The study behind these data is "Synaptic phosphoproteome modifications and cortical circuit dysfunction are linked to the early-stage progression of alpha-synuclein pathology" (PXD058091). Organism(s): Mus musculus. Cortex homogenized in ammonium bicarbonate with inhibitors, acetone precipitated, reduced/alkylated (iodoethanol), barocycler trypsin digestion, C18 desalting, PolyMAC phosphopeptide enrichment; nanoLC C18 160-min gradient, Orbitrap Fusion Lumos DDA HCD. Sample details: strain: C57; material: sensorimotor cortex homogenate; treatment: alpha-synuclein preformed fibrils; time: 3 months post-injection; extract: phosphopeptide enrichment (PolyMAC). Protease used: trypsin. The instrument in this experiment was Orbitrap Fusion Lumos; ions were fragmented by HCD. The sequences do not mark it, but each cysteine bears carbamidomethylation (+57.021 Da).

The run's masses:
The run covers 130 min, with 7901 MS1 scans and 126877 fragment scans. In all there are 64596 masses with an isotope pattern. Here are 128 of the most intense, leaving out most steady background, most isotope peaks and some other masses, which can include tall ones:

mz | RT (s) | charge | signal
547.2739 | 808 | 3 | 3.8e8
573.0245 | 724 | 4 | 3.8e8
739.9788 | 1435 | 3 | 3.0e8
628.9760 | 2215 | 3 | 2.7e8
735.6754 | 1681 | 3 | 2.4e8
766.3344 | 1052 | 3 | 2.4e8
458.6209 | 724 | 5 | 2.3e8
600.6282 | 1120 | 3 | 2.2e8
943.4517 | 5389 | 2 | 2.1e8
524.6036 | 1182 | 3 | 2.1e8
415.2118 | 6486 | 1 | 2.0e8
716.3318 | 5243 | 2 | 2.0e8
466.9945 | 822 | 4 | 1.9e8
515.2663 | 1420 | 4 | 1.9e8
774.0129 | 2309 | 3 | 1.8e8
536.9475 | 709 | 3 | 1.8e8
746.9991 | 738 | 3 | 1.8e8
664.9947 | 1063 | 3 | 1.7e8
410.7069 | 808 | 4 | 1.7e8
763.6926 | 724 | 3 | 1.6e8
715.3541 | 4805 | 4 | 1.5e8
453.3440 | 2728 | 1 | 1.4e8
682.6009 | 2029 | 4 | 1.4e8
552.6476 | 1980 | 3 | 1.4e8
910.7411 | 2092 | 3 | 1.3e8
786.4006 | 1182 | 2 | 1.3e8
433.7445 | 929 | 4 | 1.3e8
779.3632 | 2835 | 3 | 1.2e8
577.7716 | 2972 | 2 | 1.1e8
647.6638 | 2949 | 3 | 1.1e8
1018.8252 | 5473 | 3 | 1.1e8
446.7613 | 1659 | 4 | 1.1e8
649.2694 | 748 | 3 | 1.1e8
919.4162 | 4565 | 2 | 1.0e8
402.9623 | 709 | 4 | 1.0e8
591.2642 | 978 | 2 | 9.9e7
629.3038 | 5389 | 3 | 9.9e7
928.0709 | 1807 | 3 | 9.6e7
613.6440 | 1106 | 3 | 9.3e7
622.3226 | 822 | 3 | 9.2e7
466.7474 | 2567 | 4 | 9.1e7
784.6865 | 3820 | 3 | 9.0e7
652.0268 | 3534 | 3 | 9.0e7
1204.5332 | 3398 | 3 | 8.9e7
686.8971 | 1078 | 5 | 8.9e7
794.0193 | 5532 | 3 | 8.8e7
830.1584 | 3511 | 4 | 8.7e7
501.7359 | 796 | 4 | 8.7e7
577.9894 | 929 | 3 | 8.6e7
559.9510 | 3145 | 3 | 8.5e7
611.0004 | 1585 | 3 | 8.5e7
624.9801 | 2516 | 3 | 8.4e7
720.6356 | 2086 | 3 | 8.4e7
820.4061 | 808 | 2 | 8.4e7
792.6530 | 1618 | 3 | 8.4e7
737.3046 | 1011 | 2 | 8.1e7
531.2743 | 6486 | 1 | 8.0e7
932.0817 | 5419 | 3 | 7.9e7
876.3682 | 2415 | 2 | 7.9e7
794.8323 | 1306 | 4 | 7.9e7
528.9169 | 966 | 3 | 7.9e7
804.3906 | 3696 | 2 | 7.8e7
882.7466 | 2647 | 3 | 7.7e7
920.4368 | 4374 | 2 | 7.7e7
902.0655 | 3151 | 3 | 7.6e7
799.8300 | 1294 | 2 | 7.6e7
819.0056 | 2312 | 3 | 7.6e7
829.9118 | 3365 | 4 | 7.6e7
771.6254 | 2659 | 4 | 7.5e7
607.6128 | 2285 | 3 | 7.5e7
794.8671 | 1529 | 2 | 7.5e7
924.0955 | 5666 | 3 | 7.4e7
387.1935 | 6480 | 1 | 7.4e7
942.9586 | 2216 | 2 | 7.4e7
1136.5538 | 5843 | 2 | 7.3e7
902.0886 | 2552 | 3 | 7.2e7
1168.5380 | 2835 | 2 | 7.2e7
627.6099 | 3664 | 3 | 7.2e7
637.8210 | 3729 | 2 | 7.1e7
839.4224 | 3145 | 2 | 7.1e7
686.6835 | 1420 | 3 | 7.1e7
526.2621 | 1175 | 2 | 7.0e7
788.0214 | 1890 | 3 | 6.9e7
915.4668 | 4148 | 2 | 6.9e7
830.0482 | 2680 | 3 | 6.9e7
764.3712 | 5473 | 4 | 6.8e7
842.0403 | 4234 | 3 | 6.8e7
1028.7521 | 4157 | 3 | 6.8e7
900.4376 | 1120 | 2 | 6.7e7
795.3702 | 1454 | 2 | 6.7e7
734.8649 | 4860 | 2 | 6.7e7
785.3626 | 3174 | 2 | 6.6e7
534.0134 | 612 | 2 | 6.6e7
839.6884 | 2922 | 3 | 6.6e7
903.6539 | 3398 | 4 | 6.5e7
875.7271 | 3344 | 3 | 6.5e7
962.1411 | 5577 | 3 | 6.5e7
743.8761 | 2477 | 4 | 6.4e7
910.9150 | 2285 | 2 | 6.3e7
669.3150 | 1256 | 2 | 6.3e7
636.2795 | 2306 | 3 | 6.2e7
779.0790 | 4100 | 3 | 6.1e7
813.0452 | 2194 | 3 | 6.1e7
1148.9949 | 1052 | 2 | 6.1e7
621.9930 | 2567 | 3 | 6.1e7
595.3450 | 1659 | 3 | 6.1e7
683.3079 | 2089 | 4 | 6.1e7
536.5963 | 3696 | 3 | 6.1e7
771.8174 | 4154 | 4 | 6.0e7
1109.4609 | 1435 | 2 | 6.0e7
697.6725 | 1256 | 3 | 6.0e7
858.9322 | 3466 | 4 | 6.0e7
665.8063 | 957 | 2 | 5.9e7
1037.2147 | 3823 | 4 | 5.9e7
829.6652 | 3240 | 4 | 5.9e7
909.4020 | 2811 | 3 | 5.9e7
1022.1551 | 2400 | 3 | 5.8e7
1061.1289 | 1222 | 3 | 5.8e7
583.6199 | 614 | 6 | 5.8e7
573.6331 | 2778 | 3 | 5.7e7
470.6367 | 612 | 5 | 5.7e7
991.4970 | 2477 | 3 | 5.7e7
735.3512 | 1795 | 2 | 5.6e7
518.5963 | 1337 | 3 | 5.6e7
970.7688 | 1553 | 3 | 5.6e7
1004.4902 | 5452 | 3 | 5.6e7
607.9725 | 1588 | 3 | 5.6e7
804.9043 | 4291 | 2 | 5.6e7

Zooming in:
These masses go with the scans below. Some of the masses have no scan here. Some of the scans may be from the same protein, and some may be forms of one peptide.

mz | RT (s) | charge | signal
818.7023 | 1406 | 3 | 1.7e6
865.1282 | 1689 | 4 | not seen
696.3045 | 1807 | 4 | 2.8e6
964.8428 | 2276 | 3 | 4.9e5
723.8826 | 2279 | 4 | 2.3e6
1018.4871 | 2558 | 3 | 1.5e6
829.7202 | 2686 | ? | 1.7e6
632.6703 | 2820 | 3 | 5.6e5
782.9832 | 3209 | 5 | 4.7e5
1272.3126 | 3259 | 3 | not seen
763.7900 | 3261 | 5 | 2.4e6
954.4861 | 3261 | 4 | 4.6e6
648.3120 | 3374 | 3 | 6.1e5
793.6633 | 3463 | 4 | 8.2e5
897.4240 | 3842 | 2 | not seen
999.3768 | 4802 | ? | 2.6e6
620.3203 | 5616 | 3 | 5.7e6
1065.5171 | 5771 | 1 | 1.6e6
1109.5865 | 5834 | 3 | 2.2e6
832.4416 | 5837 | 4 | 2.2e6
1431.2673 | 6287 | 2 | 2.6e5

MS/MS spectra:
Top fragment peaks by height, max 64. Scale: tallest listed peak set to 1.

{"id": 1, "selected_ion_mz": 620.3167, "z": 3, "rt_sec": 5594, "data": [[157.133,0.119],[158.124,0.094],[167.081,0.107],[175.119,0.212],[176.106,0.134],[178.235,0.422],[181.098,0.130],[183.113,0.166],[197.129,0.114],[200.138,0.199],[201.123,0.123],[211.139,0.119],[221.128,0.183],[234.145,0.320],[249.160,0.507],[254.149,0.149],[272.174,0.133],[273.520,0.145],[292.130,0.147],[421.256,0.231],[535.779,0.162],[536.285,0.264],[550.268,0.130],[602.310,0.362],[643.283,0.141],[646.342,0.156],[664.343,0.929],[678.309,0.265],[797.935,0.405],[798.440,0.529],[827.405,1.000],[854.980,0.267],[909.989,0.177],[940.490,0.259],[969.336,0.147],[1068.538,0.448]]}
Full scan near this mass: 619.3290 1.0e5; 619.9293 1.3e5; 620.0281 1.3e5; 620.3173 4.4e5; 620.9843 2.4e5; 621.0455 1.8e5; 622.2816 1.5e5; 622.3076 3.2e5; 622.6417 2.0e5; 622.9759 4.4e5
Likeliest peptide: YITGDQLGALYQDFVR (confidence 99%)
Protein: Gamma-enolase (Eno2, P17183)
Labelled peaks:
| m/z | ion |
|---|---|
| 175.119 | y1 |
| 249.160 | a2 |
| 292.130 | int. YQ |
| 421.256 | y3 |
| 536.285 | y4 |
| 664.343 | y5 |
| 678.309 | b6 |
| 827.405 | y6 |
| 940.490 | y7 |

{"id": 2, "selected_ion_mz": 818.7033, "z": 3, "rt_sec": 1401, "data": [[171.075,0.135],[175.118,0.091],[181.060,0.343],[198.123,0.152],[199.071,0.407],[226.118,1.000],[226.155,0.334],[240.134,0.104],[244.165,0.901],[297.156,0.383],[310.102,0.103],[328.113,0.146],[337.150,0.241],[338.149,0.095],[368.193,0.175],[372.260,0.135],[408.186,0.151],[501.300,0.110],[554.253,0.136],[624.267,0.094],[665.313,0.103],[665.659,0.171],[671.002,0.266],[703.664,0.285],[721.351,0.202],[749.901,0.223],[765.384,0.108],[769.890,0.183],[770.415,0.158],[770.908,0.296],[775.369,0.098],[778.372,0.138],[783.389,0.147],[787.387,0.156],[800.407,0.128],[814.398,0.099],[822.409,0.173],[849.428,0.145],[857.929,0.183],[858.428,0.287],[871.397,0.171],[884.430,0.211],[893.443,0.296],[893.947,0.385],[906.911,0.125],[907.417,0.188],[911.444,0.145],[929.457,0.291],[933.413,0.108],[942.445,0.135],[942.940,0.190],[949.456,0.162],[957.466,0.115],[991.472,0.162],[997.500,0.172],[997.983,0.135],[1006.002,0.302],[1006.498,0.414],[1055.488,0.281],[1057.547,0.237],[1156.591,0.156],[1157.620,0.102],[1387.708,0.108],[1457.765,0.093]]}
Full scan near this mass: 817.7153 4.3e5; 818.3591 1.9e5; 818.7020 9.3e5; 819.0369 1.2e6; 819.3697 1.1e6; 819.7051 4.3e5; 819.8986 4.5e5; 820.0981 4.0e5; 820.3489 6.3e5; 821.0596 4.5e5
Likeliest peptide: ESEPQAAADATEVKES(ph)TEEKPK (confidence 65%) / ESEPQAAADATEVKEST(ph)EEKPK (confidence 35%)
Protein: Brain acid soluble protein 1 (Basp1, Q91XV3)
Labelled peaks, taking the likeliest candidate:
| m/z | ion |
|---|---|
| 199.071 | b2-18 |
| 226.155 | y2-18 |
| 244.165 | y2 |
| 297.156 | int. PQA |
| 328.113 | b3-18 |
| 368.193 | int. PQAA |
| 372.260 | y3 |
| 501.300 | y4 |
| 554.253 | int. PQAAAD |
| 624.267 | b6-18 |
| 703.664 | y19^3 |
| 778.372 | y13^2 |
| 800.407 | y7-98 |
| 822.409 | y15-98^2 |
| 857.929 | y16-98^2 |
| 858.428 | y16-98^2+i |
| 871.397 | y15^2 |
| 893.443 | y17-98^2 |
| 893.947 | y17-98^2+i |
| 906.911 | y16^2 |
| 907.417 | y16^2+i |
| 929.457 | y8-98 |
| 933.413 | y17-18^2 |
| 942.445 | y17^2 |
| 942.940 | y17^2+i |
| 957.466 | y18-98^2 |
| 1006.002 | y19-98^2 |
| 1006.498 | y19-98^2+i |
| 1057.547 | y9-98 |
| 1457.765 | y13-98 |

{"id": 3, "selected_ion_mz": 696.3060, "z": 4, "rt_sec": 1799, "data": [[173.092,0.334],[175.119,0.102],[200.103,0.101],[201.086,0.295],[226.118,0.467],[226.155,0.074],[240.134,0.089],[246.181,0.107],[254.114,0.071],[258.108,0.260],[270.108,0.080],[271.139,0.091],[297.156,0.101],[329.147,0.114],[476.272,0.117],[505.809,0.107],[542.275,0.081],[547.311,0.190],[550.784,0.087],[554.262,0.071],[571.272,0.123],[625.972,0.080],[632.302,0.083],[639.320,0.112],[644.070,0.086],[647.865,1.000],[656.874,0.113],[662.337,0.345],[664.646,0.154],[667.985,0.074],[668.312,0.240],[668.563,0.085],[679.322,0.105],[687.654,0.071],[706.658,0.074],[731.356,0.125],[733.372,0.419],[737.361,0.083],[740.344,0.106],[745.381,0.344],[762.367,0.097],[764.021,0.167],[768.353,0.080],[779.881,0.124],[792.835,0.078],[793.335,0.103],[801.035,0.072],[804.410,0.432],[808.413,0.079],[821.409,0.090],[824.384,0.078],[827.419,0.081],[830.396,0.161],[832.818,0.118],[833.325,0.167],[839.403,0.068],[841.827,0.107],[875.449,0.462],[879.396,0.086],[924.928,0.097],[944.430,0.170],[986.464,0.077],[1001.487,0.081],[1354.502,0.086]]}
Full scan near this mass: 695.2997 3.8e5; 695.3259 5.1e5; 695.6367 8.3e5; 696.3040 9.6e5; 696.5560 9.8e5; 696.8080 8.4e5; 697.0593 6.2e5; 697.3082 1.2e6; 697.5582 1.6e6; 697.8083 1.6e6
Likeliest peptide: AEGAGTEEEGT(ph)PKESEPQAAADATEVK (confidence 55%) / AEGAGTEEEGTPKES(ph)EPQAAADATEVK (confidence 20%) / AEGAGT(ph)EEEGTPKESEPQAAADATEVK (confidence 15%)
Protein: Brain acid soluble protein 1 (Basp1, Q91XV3)
Labelled peaks, taking the likeliest candidate:
| m/z | ion |
|---|---|
| 173.092 | a2 |
| 201.086 | b2 |
| 246.181 | y2 |
| 258.108 | b3 |
| 271.139 | int. QAA |
| 297.156 | int. PQA |
| 329.147 | b4 |
| 476.272 | y4 |
| 542.275 | y11-17^2 |
| 547.311 | y5 |
| 550.784 | y11^2 |
| 554.262 | int. PQAAAD |
| 571.272 | int. PKESE |
| 662.337 | y6 |
| 733.372 | y7 |
| 792.835 | b16-98^2 |
| 793.335 | b16-98^2+i |
| 804.410 | y8 |
| 832.818 | b16-18^2 |
| 833.325 | b16-18^2+i |
| 841.827 | b16^2 |
| 875.449 | y9 |

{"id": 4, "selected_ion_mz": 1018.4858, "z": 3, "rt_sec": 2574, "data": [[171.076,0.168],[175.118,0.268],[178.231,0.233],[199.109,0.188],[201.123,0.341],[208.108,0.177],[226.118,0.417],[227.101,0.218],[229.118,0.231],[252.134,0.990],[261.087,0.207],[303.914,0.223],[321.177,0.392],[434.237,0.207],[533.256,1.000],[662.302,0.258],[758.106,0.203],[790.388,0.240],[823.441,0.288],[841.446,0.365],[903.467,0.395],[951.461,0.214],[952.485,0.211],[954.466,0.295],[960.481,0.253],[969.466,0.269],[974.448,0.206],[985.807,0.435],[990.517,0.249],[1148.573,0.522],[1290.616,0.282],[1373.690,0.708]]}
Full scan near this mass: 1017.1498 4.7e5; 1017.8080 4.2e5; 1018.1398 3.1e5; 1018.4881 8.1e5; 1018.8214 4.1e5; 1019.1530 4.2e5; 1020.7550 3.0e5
Likeliest peptide: T(ph)PALS(ph)PQRPLTTQQPQSGTLKEPDSSK isolated at M+1 (confidence 45%) / TPALS(ph)PQRPLTT(ph)QQPQSGTLKEPDSSK isolated at M+1 (confidence 15%) / TPALS(ph)PQRPLT(ph)TQQPQSGTLKEPDSSK isolated at M+1 (confidence 15%) / T(ph)PALSPQRPLTT(ph)QQPQSGTLKEPDSSK isolated at M+1 (confidence 5%)
Protein: Synapsin-2 (Syn2, Q64332)
Labelled peaks, taking the likeliest candidate:
| m/z | ion |
|---|---|
| 199.109 | int. EP-28 |
| 226.118 | int. PQ |
| 227.101 | int. EP |
| 252.134 | b3-98 |
| 321.177 | y3 |
| 533.256 | y5 |
| 662.302 | y6 |
| 790.388 | y7 |
| 903.467 | y8 |
| 1148.573 | y11 |
| 1373.690 | y13 |

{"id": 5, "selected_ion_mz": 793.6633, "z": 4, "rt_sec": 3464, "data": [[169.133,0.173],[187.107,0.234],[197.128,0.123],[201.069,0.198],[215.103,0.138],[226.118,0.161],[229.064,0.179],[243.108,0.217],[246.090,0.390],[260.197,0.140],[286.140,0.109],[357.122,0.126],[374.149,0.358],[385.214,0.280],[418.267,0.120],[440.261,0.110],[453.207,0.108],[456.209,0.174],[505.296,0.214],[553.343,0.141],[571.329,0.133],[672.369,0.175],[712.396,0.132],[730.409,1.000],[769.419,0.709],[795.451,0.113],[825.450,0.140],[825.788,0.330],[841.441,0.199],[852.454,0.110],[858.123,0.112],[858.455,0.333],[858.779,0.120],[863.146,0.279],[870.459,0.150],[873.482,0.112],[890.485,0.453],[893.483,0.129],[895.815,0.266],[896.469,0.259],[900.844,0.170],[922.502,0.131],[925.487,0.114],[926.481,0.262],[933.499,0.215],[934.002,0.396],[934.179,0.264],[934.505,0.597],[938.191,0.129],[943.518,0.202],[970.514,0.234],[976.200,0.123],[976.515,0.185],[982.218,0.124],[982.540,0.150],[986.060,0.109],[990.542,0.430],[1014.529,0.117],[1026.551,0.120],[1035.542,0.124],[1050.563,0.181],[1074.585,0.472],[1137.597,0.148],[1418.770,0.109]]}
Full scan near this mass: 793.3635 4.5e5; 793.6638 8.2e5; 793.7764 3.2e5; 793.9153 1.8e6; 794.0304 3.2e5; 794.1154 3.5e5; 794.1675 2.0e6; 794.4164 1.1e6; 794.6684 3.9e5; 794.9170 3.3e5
Likeliest peptide: MNQLLS(ph)RTPALSPQRPLTTQQPQSGTLK (confidence 65%) / MNQLLSRT(ph)PALSPQRPLTTQQPQSGTLK (confidence 35%)
Protein: Synapsin-2 (Syn2, Q64332)
Labelled peaks, taking the likeliest candidate:
| m/z | ion |
|---|---|
| 226.118 | int. PQ |
| 229.064 | b2-17 |
| 243.108 | int. NQ |
| 246.090 | b2 |
| 260.197 | y2 |
| 357.122 | b3-17 |
| 374.149 | b3 |
| 418.267 | y4 |
| 453.207 | b7-18^2 |
| 505.296 | y5 |
| 712.396 | y7-18 |
| 730.409 | y7 |
| 769.419 | y14-17^2 |
| 825.450 | b7-98 |
| 841.441 | y8-17 |
| 858.123 | y23^3 |
| 858.455 | y8 |
| 890.485 | y16^2 |
| 895.815 | y24^3 |
| 925.487 | y17-17^2 |
| 926.481 | b8-98 |
| 933.499 | y25^3 |
| 934.002 | y17^2 |
| 934.505 | y17^2+i |
| 943.518 | b17-98^2 |
| 976.200 | y26^3 |
| 990.542 | y18^2 |
| 1074.585 | y20^2 |

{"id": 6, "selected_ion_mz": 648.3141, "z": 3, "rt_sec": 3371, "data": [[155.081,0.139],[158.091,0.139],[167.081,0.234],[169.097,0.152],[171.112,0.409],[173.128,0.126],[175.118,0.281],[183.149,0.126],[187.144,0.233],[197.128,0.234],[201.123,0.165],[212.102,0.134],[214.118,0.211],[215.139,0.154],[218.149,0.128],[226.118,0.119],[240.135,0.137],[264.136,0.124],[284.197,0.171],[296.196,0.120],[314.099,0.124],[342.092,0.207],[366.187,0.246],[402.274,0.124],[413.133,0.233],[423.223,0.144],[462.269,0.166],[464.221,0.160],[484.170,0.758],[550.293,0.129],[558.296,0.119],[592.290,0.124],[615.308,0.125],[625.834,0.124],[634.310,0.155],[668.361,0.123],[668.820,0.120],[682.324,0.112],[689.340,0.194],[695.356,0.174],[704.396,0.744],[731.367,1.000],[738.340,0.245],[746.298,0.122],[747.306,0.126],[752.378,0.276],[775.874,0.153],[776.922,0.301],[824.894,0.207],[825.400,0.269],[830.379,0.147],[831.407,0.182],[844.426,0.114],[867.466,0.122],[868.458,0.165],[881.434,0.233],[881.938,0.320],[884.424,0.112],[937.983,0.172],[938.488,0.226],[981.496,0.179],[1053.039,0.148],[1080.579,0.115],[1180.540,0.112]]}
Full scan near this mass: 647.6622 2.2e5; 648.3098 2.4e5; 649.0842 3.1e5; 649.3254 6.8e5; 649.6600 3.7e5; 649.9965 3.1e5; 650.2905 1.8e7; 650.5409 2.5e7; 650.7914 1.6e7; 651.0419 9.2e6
Likeliest peptide: VALPSPPS(ph)PSAQPGDSSLR (confidence 65%) / VALPSPPSPS(ph)AQPGDSSLR (confidence 20%)
Protein: VPS10 domain-containing receptor SorCS1 (Sorcs1, Q9JLC4)
Labelled peaks, taking the likeliest candidate:
| m/z | ion |
|---|---|
| 158.091 | y1-17 |
| 171.112 | b2 |
| 175.118 | y1 |
| 284.197 | b3 |
| 366.187 | y7^2 |
| 462.269 | y4 |
| 592.290 | y12-98^2 |
| 634.310 | y6 |
| 689.340 | y14-98^2 |
| 731.367 | y7 |
| 738.340 | y14^2 |
| 830.379 | y16^2 |

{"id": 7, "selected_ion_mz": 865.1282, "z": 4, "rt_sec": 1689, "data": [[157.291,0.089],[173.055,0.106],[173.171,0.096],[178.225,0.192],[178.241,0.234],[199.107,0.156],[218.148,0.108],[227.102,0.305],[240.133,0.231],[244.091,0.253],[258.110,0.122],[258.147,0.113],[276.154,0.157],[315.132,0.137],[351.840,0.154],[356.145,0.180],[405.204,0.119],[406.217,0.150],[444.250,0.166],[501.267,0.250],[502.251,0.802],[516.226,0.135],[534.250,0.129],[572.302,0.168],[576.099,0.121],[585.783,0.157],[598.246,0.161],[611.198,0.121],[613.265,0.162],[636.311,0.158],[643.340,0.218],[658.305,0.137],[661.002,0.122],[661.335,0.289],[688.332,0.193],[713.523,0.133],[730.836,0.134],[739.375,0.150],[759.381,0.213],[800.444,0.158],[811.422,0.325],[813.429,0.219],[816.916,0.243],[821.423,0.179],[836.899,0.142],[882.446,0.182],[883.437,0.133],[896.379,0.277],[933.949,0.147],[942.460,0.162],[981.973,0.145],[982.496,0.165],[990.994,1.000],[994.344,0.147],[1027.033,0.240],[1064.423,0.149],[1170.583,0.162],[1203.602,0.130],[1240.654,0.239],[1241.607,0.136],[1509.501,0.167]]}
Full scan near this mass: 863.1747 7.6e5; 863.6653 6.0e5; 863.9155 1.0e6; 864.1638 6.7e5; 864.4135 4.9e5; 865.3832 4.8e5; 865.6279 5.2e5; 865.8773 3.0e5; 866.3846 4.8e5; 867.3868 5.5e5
Likeliest peptide: AGEAS(ph)AES(ph)TGAADGAAPEEGEAKKTEAPAAAGPEAK (confidence 45%) / AGEAS(ph)AEST(ph)GAADGAAPEEGEAKKTEAPAAAGPEAK (confidence 30%) / AGEASAES(ph)T(ph)GAADGAAPEEGEAKKTEAPAAAGPEAK (confidence 10%)
Protein: Brain acid soluble protein 1 (Basp1, Q91XV3)
Labelled peaks, taking the likeliest candidate:
| m/z | ion |
|---|---|
| 218.148 | y2 |
| 240.133 | int. AAP |
| 244.091 | int. ADG |
| 258.110 | b3 |
| 315.132 | int. GAAD |
| 356.145 | int. PEE |
| 406.217 | y9^2 |
| 444.250 | y4 |
| 501.267 | y5 |
| 572.302 | y6 |
| 598.246 | b7-98 |
| 643.340 | y7 |
| 661.002 | y20^3 |
| 811.422 | y9 |
| 813.429 | y17^2 |
| 933.949 | y19-17^2 |
| 942.460 | y19^2 |
| 981.973 | y20-18^2 |
| 982.496 | y20-17^2 |
| 990.994 | y20^2 |
| 994.344 | b11-98 |
| 1240.654 | y13 |

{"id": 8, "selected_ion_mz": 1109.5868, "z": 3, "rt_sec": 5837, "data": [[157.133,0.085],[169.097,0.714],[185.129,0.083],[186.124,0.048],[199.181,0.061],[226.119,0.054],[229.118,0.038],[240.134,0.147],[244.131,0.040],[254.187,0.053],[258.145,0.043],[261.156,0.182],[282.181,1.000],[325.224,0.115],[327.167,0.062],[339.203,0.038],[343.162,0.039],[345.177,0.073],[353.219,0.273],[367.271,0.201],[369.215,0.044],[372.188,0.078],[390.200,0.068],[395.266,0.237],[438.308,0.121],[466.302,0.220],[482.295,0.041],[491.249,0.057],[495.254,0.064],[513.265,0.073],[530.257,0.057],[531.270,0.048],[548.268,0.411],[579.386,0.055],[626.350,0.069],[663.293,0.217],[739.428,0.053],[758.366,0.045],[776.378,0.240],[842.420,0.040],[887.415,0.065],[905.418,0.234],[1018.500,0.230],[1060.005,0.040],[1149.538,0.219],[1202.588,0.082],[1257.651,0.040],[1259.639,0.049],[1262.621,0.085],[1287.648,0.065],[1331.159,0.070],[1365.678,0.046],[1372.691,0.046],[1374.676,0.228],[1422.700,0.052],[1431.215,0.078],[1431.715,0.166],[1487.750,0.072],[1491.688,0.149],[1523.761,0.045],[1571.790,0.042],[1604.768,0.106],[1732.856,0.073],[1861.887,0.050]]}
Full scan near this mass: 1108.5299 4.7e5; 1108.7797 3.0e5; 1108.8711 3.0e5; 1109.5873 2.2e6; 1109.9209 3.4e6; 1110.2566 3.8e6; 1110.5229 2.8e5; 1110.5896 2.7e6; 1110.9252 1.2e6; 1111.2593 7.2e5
Likeliest peptide: IAPALISSGISVVEQEKLDNLMLELDGTENK (confidence 99%)
Protein: Gamma-enolase (Eno2, P17183)
Labelled peaks:
| m/z | ion |
|---|---|
| 157.133 | a2 |
| 169.097 | int. AP |
| 185.129 | b2 |
| 229.118 | int. VE |
| 240.134 | int. APA |
| 244.131 | y2-17 |
| 254.187 | a3 |
| 258.145 | int. EK |
| 261.156 | y2 |
| 282.181 | b3 |
| 325.224 | a4 |
| 343.162 | int. LDN |
| 345.177 | int. ISSG |
| 353.219 | b4 |
| 372.188 | y3-18 |
| 390.200 | y3 |
| 395.266 | int. PALI |
| 438.308 | a5 |
| 466.302 | b5 |
| 482.295 | int. PALIS |
| 491.249 | y4 |
| 530.257 | y5-18 |
| 548.268 | y5 |
| 579.386 | b6 |
| 663.293 | y6 |
| 758.366 | y7-18 |
| 776.378 | y7 |
| 887.415 | y8-18 |
| 905.418 | y8 |
| 1018.500 | y9 |
| 1060.005 | y18^2 |
| 1149.538 | y10 |
| 1202.588 | y21^2 |
| 1262.621 | y11 |
| 1287.648 | y23^2 |
| 1331.159 | y24^2 |
| 1365.678 | y25-18^2 |
| 1374.676 | y25^2 |
| 1422.700 | y26-17^2 |
| 1431.215 | y26^2 |
| 1431.715 | y26^2+i |
| 1487.750 | y27^2 |
| 1491.688 | y13 |
| 1571.790 | y29^2 |
| 1604.768 | y14 |
| 1732.856 | y15 |
| 1861.887 | y16 |

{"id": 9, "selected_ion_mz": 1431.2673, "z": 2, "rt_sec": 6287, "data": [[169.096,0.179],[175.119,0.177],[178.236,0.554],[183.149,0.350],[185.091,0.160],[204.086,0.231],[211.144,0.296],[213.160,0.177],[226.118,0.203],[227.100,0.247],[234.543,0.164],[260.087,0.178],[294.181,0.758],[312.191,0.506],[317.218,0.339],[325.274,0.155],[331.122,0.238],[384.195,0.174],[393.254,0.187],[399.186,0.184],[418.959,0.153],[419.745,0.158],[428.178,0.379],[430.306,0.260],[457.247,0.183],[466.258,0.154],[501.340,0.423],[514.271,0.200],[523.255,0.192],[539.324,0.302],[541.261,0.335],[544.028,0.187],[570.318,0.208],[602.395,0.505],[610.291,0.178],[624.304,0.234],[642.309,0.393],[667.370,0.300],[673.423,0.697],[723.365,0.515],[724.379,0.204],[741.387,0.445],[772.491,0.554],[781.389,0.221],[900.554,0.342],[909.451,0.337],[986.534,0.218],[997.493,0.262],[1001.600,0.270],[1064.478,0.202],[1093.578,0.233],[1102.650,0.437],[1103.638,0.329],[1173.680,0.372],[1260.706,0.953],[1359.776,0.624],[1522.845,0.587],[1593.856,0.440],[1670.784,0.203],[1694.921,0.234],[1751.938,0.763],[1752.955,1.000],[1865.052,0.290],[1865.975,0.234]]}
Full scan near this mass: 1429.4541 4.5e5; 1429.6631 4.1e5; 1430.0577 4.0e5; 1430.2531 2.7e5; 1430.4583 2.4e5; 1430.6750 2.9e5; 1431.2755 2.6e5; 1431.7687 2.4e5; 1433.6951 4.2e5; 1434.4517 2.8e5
Likeliest peptide: SGDAPITVQQLGTAYVSATTGAVATALGLK (confidence 99%)
Protein: Sideroflexin-3 (Sfxn3, Q91V61)
Labelled peaks:
| m/z | ion |
|---|---|
| 169.096 | int. AP |
| 183.149 | int. PI-28 |
| 211.144 | int. PI |
| 260.087 | b3 |
| 294.181 | int. PIT-18 |
| 312.191 | int. PIT |
| 317.218 | y3 |
| 331.122 | b4 |
| 428.178 | b5 |
| 430.306 | y4 |
| 501.340 | y5 |
| 523.255 | b6-18 |
| 541.261 | b6 |
| 602.395 | y6 |
| 624.304 | b7-18 |
| 642.309 | b7 |
| 673.423 | y7 |
| 723.365 | b8-18 |
| 741.387 | b8 |
| 772.491 | y8 |
| 900.554 | y10 |
| 997.493 | b10 |
| 1001.600 | y11 |
| 1102.650 | y12 |
| 1173.680 | y13 |
| 1260.706 | y14 |
| 1359.776 | y15 |
| 1522.845 | y16 |
| 1593.856 | y17 |
| 1694.921 | y18 |
| 1751.938 | y19 |
| 1752.955 | y19+i |
| 1865.052 | y20 |

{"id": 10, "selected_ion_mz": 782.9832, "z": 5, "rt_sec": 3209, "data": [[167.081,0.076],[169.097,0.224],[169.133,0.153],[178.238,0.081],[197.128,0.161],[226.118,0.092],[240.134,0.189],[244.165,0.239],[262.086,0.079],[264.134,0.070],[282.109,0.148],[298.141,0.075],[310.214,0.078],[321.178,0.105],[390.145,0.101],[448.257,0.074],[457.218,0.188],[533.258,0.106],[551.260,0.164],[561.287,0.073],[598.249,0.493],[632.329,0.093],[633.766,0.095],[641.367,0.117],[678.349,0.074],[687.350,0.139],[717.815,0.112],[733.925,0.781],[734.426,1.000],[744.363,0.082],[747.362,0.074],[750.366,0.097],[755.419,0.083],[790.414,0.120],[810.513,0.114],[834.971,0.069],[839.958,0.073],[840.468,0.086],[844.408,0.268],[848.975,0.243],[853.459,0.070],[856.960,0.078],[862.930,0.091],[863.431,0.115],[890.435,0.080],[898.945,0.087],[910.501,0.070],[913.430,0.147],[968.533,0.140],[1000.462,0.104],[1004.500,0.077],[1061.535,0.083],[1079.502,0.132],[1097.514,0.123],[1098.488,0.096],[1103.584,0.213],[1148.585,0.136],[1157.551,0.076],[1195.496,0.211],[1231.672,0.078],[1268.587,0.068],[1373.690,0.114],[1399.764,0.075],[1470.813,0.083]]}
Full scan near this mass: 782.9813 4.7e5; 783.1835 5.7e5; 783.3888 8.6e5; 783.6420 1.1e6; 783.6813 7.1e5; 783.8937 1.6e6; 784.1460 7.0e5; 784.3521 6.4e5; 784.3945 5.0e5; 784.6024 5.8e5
Likeliest peptide: M(ox)NQLLSRT(ph)PALS(ph)PQRPLTTQQPQSGTLKEPDSSK (confidence 40%) / M(ox)NQLLS(ph)RTPALS(ph)PQRPLTTQQPQSGTLKEPDSSK (confidence 20%) / M(ox)NQLLS(ph)RT(ph)PALSPQRPLTTQQPQSGTLKEPDSSK (confidence 10%)
Protein: Synapsin-2 (Syn2, Q64332), if the peptide is right
Labelled peaks, taking the likeliest candidate:
| m/z | ion |
|---|---|
| 262.086 | b2 |
| 264.134 | y7^3 |
| 321.178 | y3 |
| 390.145 | b3 |
| 533.258 | y5 |
| 678.349 | y13-18^2 |
| 687.350 | y13^2 |
| 744.363 | b13-98^2 |
| 1148.585 | y11 |
| 1373.690 | y13 |

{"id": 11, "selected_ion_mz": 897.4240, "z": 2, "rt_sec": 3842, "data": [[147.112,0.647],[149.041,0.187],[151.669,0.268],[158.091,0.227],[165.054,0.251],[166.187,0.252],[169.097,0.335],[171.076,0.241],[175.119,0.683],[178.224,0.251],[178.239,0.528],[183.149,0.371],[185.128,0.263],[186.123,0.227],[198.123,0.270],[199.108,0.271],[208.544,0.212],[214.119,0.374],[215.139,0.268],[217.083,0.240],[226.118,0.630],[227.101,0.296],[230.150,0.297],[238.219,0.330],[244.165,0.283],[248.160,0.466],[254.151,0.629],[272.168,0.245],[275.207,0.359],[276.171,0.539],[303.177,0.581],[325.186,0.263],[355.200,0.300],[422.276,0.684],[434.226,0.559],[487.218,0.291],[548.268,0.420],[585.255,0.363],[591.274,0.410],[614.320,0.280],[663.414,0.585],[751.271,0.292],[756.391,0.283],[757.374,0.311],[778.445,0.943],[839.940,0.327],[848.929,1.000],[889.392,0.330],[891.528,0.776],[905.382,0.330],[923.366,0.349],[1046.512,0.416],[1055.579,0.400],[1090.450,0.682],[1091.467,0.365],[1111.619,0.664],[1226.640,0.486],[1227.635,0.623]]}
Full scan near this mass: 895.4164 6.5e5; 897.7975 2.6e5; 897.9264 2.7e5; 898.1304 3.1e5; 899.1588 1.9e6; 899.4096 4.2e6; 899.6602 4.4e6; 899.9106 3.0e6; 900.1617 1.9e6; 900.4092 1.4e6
Likeliest peptide: LAS(ph)TDDGYIDLQFKK (confidence 85%) / LAST(ph)DDGYIDLQFKK (confidence 10%)
Protein: Transmembrane protein 230 (Tmem230, Q8CIB6)
Labelled peaks, taking the likeliest candidate:
| m/z | ion |
|---|---|
| 147.112 | y1 |
| 185.128 | b2 |
| 254.151 | b3-98 |
| 275.207 | y2 |
| 355.200 | b4-98 |
| 422.276 | y3 |
| 585.255 | b6-98 |
| 663.414 | y5 |
| 778.445 | y6 |
| 891.528 | y7 |
| 1111.619 | y9 |
| 1226.640 | y10 |
| 1227.635 | y10+i |

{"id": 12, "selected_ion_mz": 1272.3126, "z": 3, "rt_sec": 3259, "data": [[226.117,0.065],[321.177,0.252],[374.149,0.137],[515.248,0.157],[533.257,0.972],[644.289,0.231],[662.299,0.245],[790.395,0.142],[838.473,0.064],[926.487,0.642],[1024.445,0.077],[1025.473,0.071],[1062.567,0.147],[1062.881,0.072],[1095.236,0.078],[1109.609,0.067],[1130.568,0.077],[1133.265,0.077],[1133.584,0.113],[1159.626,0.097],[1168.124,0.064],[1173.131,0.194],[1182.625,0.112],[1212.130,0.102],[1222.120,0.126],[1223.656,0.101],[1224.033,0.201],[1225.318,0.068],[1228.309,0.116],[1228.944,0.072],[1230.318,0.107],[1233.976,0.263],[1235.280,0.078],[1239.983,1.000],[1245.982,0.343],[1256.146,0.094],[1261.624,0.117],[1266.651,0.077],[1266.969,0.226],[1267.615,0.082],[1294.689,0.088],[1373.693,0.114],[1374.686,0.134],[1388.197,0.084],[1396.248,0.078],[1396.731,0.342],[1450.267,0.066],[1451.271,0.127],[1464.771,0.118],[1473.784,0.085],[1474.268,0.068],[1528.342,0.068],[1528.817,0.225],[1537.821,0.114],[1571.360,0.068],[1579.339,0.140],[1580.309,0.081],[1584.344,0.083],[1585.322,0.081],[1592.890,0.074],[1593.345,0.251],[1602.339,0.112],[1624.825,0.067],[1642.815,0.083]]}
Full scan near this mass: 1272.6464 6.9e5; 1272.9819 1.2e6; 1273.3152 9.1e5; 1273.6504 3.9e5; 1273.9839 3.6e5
Likeliest peptide: MNQLLSRT(ph)PALSPQRPLTTQQPQSGTLKEPDSSK (confidence 55%) / MNQLLSRTPALS(ph)PQRPLTTQQPQSGTLKEPDSSK (confidence 15%) / MNQLLS(ph)RTPALSPQRPLTTQQPQSGTLKEPDSSK (confidence 15%)
Protein: Synapsin-2 (Syn2, Q64332)
Labelled peaks, taking the likeliest candidate:
| m/z | ion |
|---|---|
| 321.177 | y3 |
| 374.149 | b3 |
| 515.248 | y5-18 |
| 533.257 | y5 |
| 644.289 | y6-18 |
| 662.299 | y6 |
| 790.395 | y7 |
| 926.487 | b8-98 |
| 1130.568 | y11-18 |
| 1212.130 | y22^2 |
| 1261.624 | b22-17^2 |
| 1294.689 | b12-98 |
| 1373.693 | y13 |
| 1374.686 | y13+i |

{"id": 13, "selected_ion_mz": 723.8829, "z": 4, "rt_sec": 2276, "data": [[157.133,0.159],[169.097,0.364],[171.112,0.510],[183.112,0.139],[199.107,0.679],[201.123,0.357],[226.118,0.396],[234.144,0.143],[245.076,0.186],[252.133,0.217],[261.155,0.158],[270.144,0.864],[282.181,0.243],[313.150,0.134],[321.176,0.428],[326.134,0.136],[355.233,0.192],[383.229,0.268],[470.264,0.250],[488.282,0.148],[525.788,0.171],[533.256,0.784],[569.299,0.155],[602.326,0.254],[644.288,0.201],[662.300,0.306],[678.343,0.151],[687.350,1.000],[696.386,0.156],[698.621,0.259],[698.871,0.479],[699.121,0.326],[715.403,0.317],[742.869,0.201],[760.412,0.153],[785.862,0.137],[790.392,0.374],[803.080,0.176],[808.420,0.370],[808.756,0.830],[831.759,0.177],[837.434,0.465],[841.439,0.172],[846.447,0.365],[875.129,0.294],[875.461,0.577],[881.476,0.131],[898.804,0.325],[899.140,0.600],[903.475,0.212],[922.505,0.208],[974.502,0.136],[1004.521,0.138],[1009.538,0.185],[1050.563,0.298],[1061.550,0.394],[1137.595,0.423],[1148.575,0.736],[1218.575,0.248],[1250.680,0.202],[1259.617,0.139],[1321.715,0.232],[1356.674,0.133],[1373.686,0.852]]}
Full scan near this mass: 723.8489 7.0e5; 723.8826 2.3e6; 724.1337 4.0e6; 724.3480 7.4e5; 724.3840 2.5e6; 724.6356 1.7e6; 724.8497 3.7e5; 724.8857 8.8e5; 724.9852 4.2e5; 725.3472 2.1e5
Likeliest peptide: TPALSPQRPLTTQQPQSGTLKEPDSSK (confidence 99%)
Protein: Synapsin-2 (Syn2, Q64332)
Labelled peaks:
| m/z | ion |
|---|---|
| 169.097 | int. PA |
| 171.112 | a2 |
| 183.112 | int. LS-18 |
| 199.107 | b2 |
| 201.123 | int. LS |
| 226.118 | int. PQ |
| 234.144 | y2 |
| 252.133 | b3-18 |
| 270.144 | b3 |
| 282.181 | int. PAL |
| 313.150 | int. SPQ |
| 321.176 | y3 |
| 355.233 | a4 |
| 383.229 | b4 |
| 470.264 | b5 |
| 533.256 | y5 |
| 644.288 | y6-18 |
| 662.300 | y6 |
| 678.343 | b7-17 |
| 687.350 | y13^2 |
| 696.386 | b13^2 |
| 698.621 | y26^4 |
| 698.871 | y26^4+i |
| 699.121 | y26^4+2i |
| 742.869 | y14-17^2 |
| 760.412 | b14^2 |
| 790.392 | y7 |
| 808.420 | y22^3 |
| 808.756 | y22^3+i |
| 837.434 | y23^3 |
| 875.129 | y24^3 |
| 875.461 | y24^3+i |
| 898.804 | y25^3 |
| 899.140 | y25^3+i |
| 903.475 | y8 |
| 1004.521 | y9 |
| 1061.550 | y10 |
| 1148.575 | y11 |
| 1259.617 | y12-17 |
| 1356.674 | y13-17 |
| 1373.686 | y13 |
Probable second peptide in the scan: EVDEQMLNVQNK, charge 2, m/z 723.85; its peaks: y2 261.155, y4 488.282, y5 602.326, y7 846.447, y8 974.502, y10 1218.575

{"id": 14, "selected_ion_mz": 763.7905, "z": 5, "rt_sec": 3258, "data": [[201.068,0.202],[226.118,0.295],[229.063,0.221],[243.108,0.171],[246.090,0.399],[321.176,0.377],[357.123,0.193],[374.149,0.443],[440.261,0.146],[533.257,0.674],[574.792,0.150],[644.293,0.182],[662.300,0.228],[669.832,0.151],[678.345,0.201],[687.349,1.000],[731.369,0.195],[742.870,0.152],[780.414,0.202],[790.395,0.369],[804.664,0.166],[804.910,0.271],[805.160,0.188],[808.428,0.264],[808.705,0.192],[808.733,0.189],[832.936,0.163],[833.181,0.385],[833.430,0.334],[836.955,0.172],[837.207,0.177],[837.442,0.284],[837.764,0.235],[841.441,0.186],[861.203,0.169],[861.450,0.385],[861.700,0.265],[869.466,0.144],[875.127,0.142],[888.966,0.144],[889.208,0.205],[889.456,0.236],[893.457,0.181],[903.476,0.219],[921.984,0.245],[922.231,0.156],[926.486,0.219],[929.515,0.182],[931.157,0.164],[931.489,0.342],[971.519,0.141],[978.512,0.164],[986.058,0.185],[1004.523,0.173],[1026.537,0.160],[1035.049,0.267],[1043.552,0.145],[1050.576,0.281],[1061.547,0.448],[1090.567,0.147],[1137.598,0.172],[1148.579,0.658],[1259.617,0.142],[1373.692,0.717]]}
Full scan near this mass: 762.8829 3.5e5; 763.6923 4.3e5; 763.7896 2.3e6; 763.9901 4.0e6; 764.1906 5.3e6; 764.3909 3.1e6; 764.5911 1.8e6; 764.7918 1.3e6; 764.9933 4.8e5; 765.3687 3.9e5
Compared with scan 13, this peptide measures about 922.41 Da heavier. Recurring here: scan 13's y8, y9, y10, y11, y13, y13^2, y22^3 and y24^3.
Likeliest peptide: MNQLLS(ph)RTPALSPQRPLTTQQPQSGTLKEPDSSK (confidence 85%)
Protein: Synapsin-2 (Syn2, Q64332)
Labelled peaks:
| m/z | ion |
|---|---|
| 226.118 | int. PQ |
| 229.063 | b2-17 |
| 243.108 | int. NQ |
| 246.090 | b2 |
| 321.176 | y3 |
| 357.123 | b3-17 |
| 374.149 | b3 |
| 533.257 | y5 |
| 574.792 | y11^2 |
| 644.293 | y6-18 |
| 662.300 | y6 |
| 678.345 | y13-18^2 |
| 687.349 | y13^2 |
| 742.870 | y14-17^2 |
| 790.395 | y7 |
| 808.428 | y22^3 |
| 875.127 | y24^3 |
| 903.476 | y8 |
| 926.486 | b8-98 |
| 931.157 | y26^3 |
| 931.489 | y26^3+i |
| 1004.523 | y9 |
| 1061.547 | y10 |
| 1090.567 | y20-18^2 |
| 1148.579 | y11 |
| 1259.617 | y12-17 |
| 1373.692 | y13 |

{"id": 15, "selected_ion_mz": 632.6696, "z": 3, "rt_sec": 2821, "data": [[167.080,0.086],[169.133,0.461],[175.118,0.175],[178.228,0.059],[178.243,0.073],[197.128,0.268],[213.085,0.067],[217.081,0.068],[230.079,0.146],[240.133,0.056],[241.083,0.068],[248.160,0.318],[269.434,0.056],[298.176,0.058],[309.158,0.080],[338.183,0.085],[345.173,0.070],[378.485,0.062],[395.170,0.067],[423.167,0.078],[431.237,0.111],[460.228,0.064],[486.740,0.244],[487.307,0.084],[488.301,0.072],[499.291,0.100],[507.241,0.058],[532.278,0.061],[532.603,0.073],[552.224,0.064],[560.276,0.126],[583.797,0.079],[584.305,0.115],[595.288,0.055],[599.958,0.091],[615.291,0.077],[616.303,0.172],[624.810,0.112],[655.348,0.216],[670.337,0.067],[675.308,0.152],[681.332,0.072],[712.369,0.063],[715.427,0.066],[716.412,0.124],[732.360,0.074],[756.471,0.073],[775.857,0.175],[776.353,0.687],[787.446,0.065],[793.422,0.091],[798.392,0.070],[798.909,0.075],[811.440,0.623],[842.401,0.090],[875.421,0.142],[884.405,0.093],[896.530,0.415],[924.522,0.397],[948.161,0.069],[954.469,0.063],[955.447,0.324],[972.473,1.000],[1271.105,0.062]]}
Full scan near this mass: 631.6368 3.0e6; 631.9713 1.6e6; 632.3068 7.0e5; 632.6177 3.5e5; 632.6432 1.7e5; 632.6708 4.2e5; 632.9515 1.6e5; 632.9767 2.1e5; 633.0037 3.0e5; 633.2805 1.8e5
Likeliest peptide: QRELQVGIPVTDEAGQR (confidence 98%)
Protein: Sideroflexin-3 (Sfxn3, Q91V61)
Labelled peaks:
| m/z | ion |
|---|---|
| 169.133 | int. PV-28 |
| 175.118 | y1 |
| 197.128 | int. PV |
| 217.081 | int. TD |
| 298.176 | int. PVT |
| 431.237 | y4 |
| 486.740 | y9^2 |
| 560.276 | y5 |
| 655.348 | b5 |
| 675.308 | y6 |
| 776.353 | y7 |
| 793.422 | b7-18 |
| 811.440 | b7 |
| 875.421 | y8 |
| 896.530 | a8 |
| 924.522 | b8 |
| 954.469 | y9-18 |
| 955.447 | y9-17 |
| 972.473 | y9 |

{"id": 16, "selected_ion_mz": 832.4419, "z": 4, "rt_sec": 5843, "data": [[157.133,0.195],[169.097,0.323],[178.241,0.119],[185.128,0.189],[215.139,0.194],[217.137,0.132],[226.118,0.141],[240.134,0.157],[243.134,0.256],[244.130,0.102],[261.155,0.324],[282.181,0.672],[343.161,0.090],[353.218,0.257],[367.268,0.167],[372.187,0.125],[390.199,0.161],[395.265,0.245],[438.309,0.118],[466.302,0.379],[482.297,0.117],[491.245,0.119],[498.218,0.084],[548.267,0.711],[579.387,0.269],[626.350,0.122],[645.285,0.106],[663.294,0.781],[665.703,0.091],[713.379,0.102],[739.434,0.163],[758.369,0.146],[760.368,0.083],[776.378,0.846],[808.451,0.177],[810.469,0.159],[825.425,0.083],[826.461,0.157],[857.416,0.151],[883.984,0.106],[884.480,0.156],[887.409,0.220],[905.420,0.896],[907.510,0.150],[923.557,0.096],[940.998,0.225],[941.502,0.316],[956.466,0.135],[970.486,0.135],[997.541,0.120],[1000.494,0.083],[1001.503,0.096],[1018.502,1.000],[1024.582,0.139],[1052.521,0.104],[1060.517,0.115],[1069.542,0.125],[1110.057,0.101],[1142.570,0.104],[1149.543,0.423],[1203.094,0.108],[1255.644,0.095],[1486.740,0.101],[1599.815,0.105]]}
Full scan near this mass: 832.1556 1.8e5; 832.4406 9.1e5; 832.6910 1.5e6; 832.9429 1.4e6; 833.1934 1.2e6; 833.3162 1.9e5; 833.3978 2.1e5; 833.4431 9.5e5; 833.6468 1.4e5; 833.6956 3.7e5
The same neutral mass as scan 8, in a different charge state and at about the same time. The peaks in common include that scan's y3, y4, y5, y6, y7, y8, y9 and y10.
Likeliest peptide: IAPALISSGISVVEQEKLDNLMLELDGTENK (confidence 99%)
Protein: Gamma-enolase (Eno2, P17183)
Labelled peaks:
| m/z | ion |
|---|---|
| 157.133 | a2 |
| 169.097 | int. AP |
| 185.128 | b2 |
| 215.139 | int. LE-28 |
| 240.134 | int. APA |
| 243.134 | int. LE |
| 244.130 | y2-17 |
| 261.155 | y2 |
| 282.181 | b3 |
| 343.161 | int. LDN |
| 353.218 | b4 |
| 372.187 | y3-18 |
| 390.199 | y3 |
| 395.265 | int. PALI |
| 438.309 | a5 |
| 466.302 | b5 |
| 482.297 | int. PALIS |
| 491.245 | y4 |
| 548.267 | y5 |
| 579.387 | b6 |
| 645.285 | y6-18 |
| 663.294 | y6 |
| 758.369 | y7-18 |
| 776.378 | y7 |
| 810.469 | b9 |
| 887.409 | y8-18 |
| 905.420 | y8 |
| 923.557 | b10 |
| 1000.494 | y9-18 |
| 1001.503 | y9-18+i |
| 1018.502 | y9 |
| 1149.543 | y10 |

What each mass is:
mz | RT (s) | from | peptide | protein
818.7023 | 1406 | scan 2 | ESEPQAAADATEVKES(ph)TEEKPK (site uncertain) | Basp1
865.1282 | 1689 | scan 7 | AGEAS(ph)AES(ph)TGAADGAAPEEGEAKKTEAPAAAGPEAK (site uncertain) | Basp1
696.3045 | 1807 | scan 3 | AEGAGTEEEGT(ph)PKESEPQAAADATEVK (site uncertain) | Basp1
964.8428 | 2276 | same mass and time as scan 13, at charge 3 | TPALSPQRPLTTQQPQSGTLKEPDSSK | Syn2
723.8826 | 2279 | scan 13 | TPALSPQRPLTTQQPQSGTLKEPDSSK | Syn2
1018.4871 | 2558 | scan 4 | T(ph)PALS(ph)PQRPLTTQQPQSGTLKEPDSSK isolated at M+1 (site uncertain) | Syn2
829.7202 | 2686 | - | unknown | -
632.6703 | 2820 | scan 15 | QRELQVGIPVTDEAGQR | Sfxn3
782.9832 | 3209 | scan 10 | M(ox)NQLLSRT(ph)PALS(ph)PQRPLTTQQPQSGTLKEPDSSK (only a guess) | Syn2, if the peptide is right
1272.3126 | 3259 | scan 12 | MNQLLSRT(ph)PALSPQRPLTTQQPQSGTLKEPDSSK (site uncertain) | Syn2
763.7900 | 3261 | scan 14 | MNQLLS(ph)RTPALSPQRPLTTQQPQSGTLKEPDSSK | Syn2
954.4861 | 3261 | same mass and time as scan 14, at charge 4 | MNQLLS(ph)RTPALSPQRPLTTQQPQSGTLKEPDSSK | Syn2
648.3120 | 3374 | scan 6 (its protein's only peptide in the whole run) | VALPSPPS(ph)PSAQPGDSSLR (site uncertain) | Sorcs1 (rests on one peptide)
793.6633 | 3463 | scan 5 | MNQLLS(ph)RTPALSPQRPLTTQQPQSGTLK (site uncertain) | Syn2
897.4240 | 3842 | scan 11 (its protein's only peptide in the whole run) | LAS(ph)TDDGYIDLQFKK (site uncertain) | Tmem230 (rests on one peptide)
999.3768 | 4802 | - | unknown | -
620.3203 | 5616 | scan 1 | YITGDQLGALYQDFVR | Eno2
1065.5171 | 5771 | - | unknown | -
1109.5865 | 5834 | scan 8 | IAPALISSGISVVEQEKLDNLMLELDGTENK | Eno2
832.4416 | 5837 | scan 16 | IAPALISSGISVVEQEKLDNLMLELDGTENK | Eno2
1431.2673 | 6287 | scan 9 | SGDAPITVQQLGTAYVSATTGAVATALGLK | Sfxn3

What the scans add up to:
- Scans 1, 8 and 16: 2 peptides of Gamma-enolase (Eno2, P17183). These scans cover residues 73-103 and 270-285 of its 434 residues.
- Scans 2, 3 and 7: 3 peptides of Brain acid soluble protein 1 (Basp1, Q91XV3). These scans cover residues 26-60 and 124-159 of its 226 residues.
- Scans 4, 5, 12, 13 and 14: 3 peptides of Synapsin-2 (Syn2, Q64332). These scans cover residues 415-448 of its 586 residues. Scan 10 may belong here too.
- Scans 9 and 15: 2 peptides of Sideroflexin-3 (Sfxn3, Q91V61). These scans cover residues 136-165 and 197-213 of its 321 residues.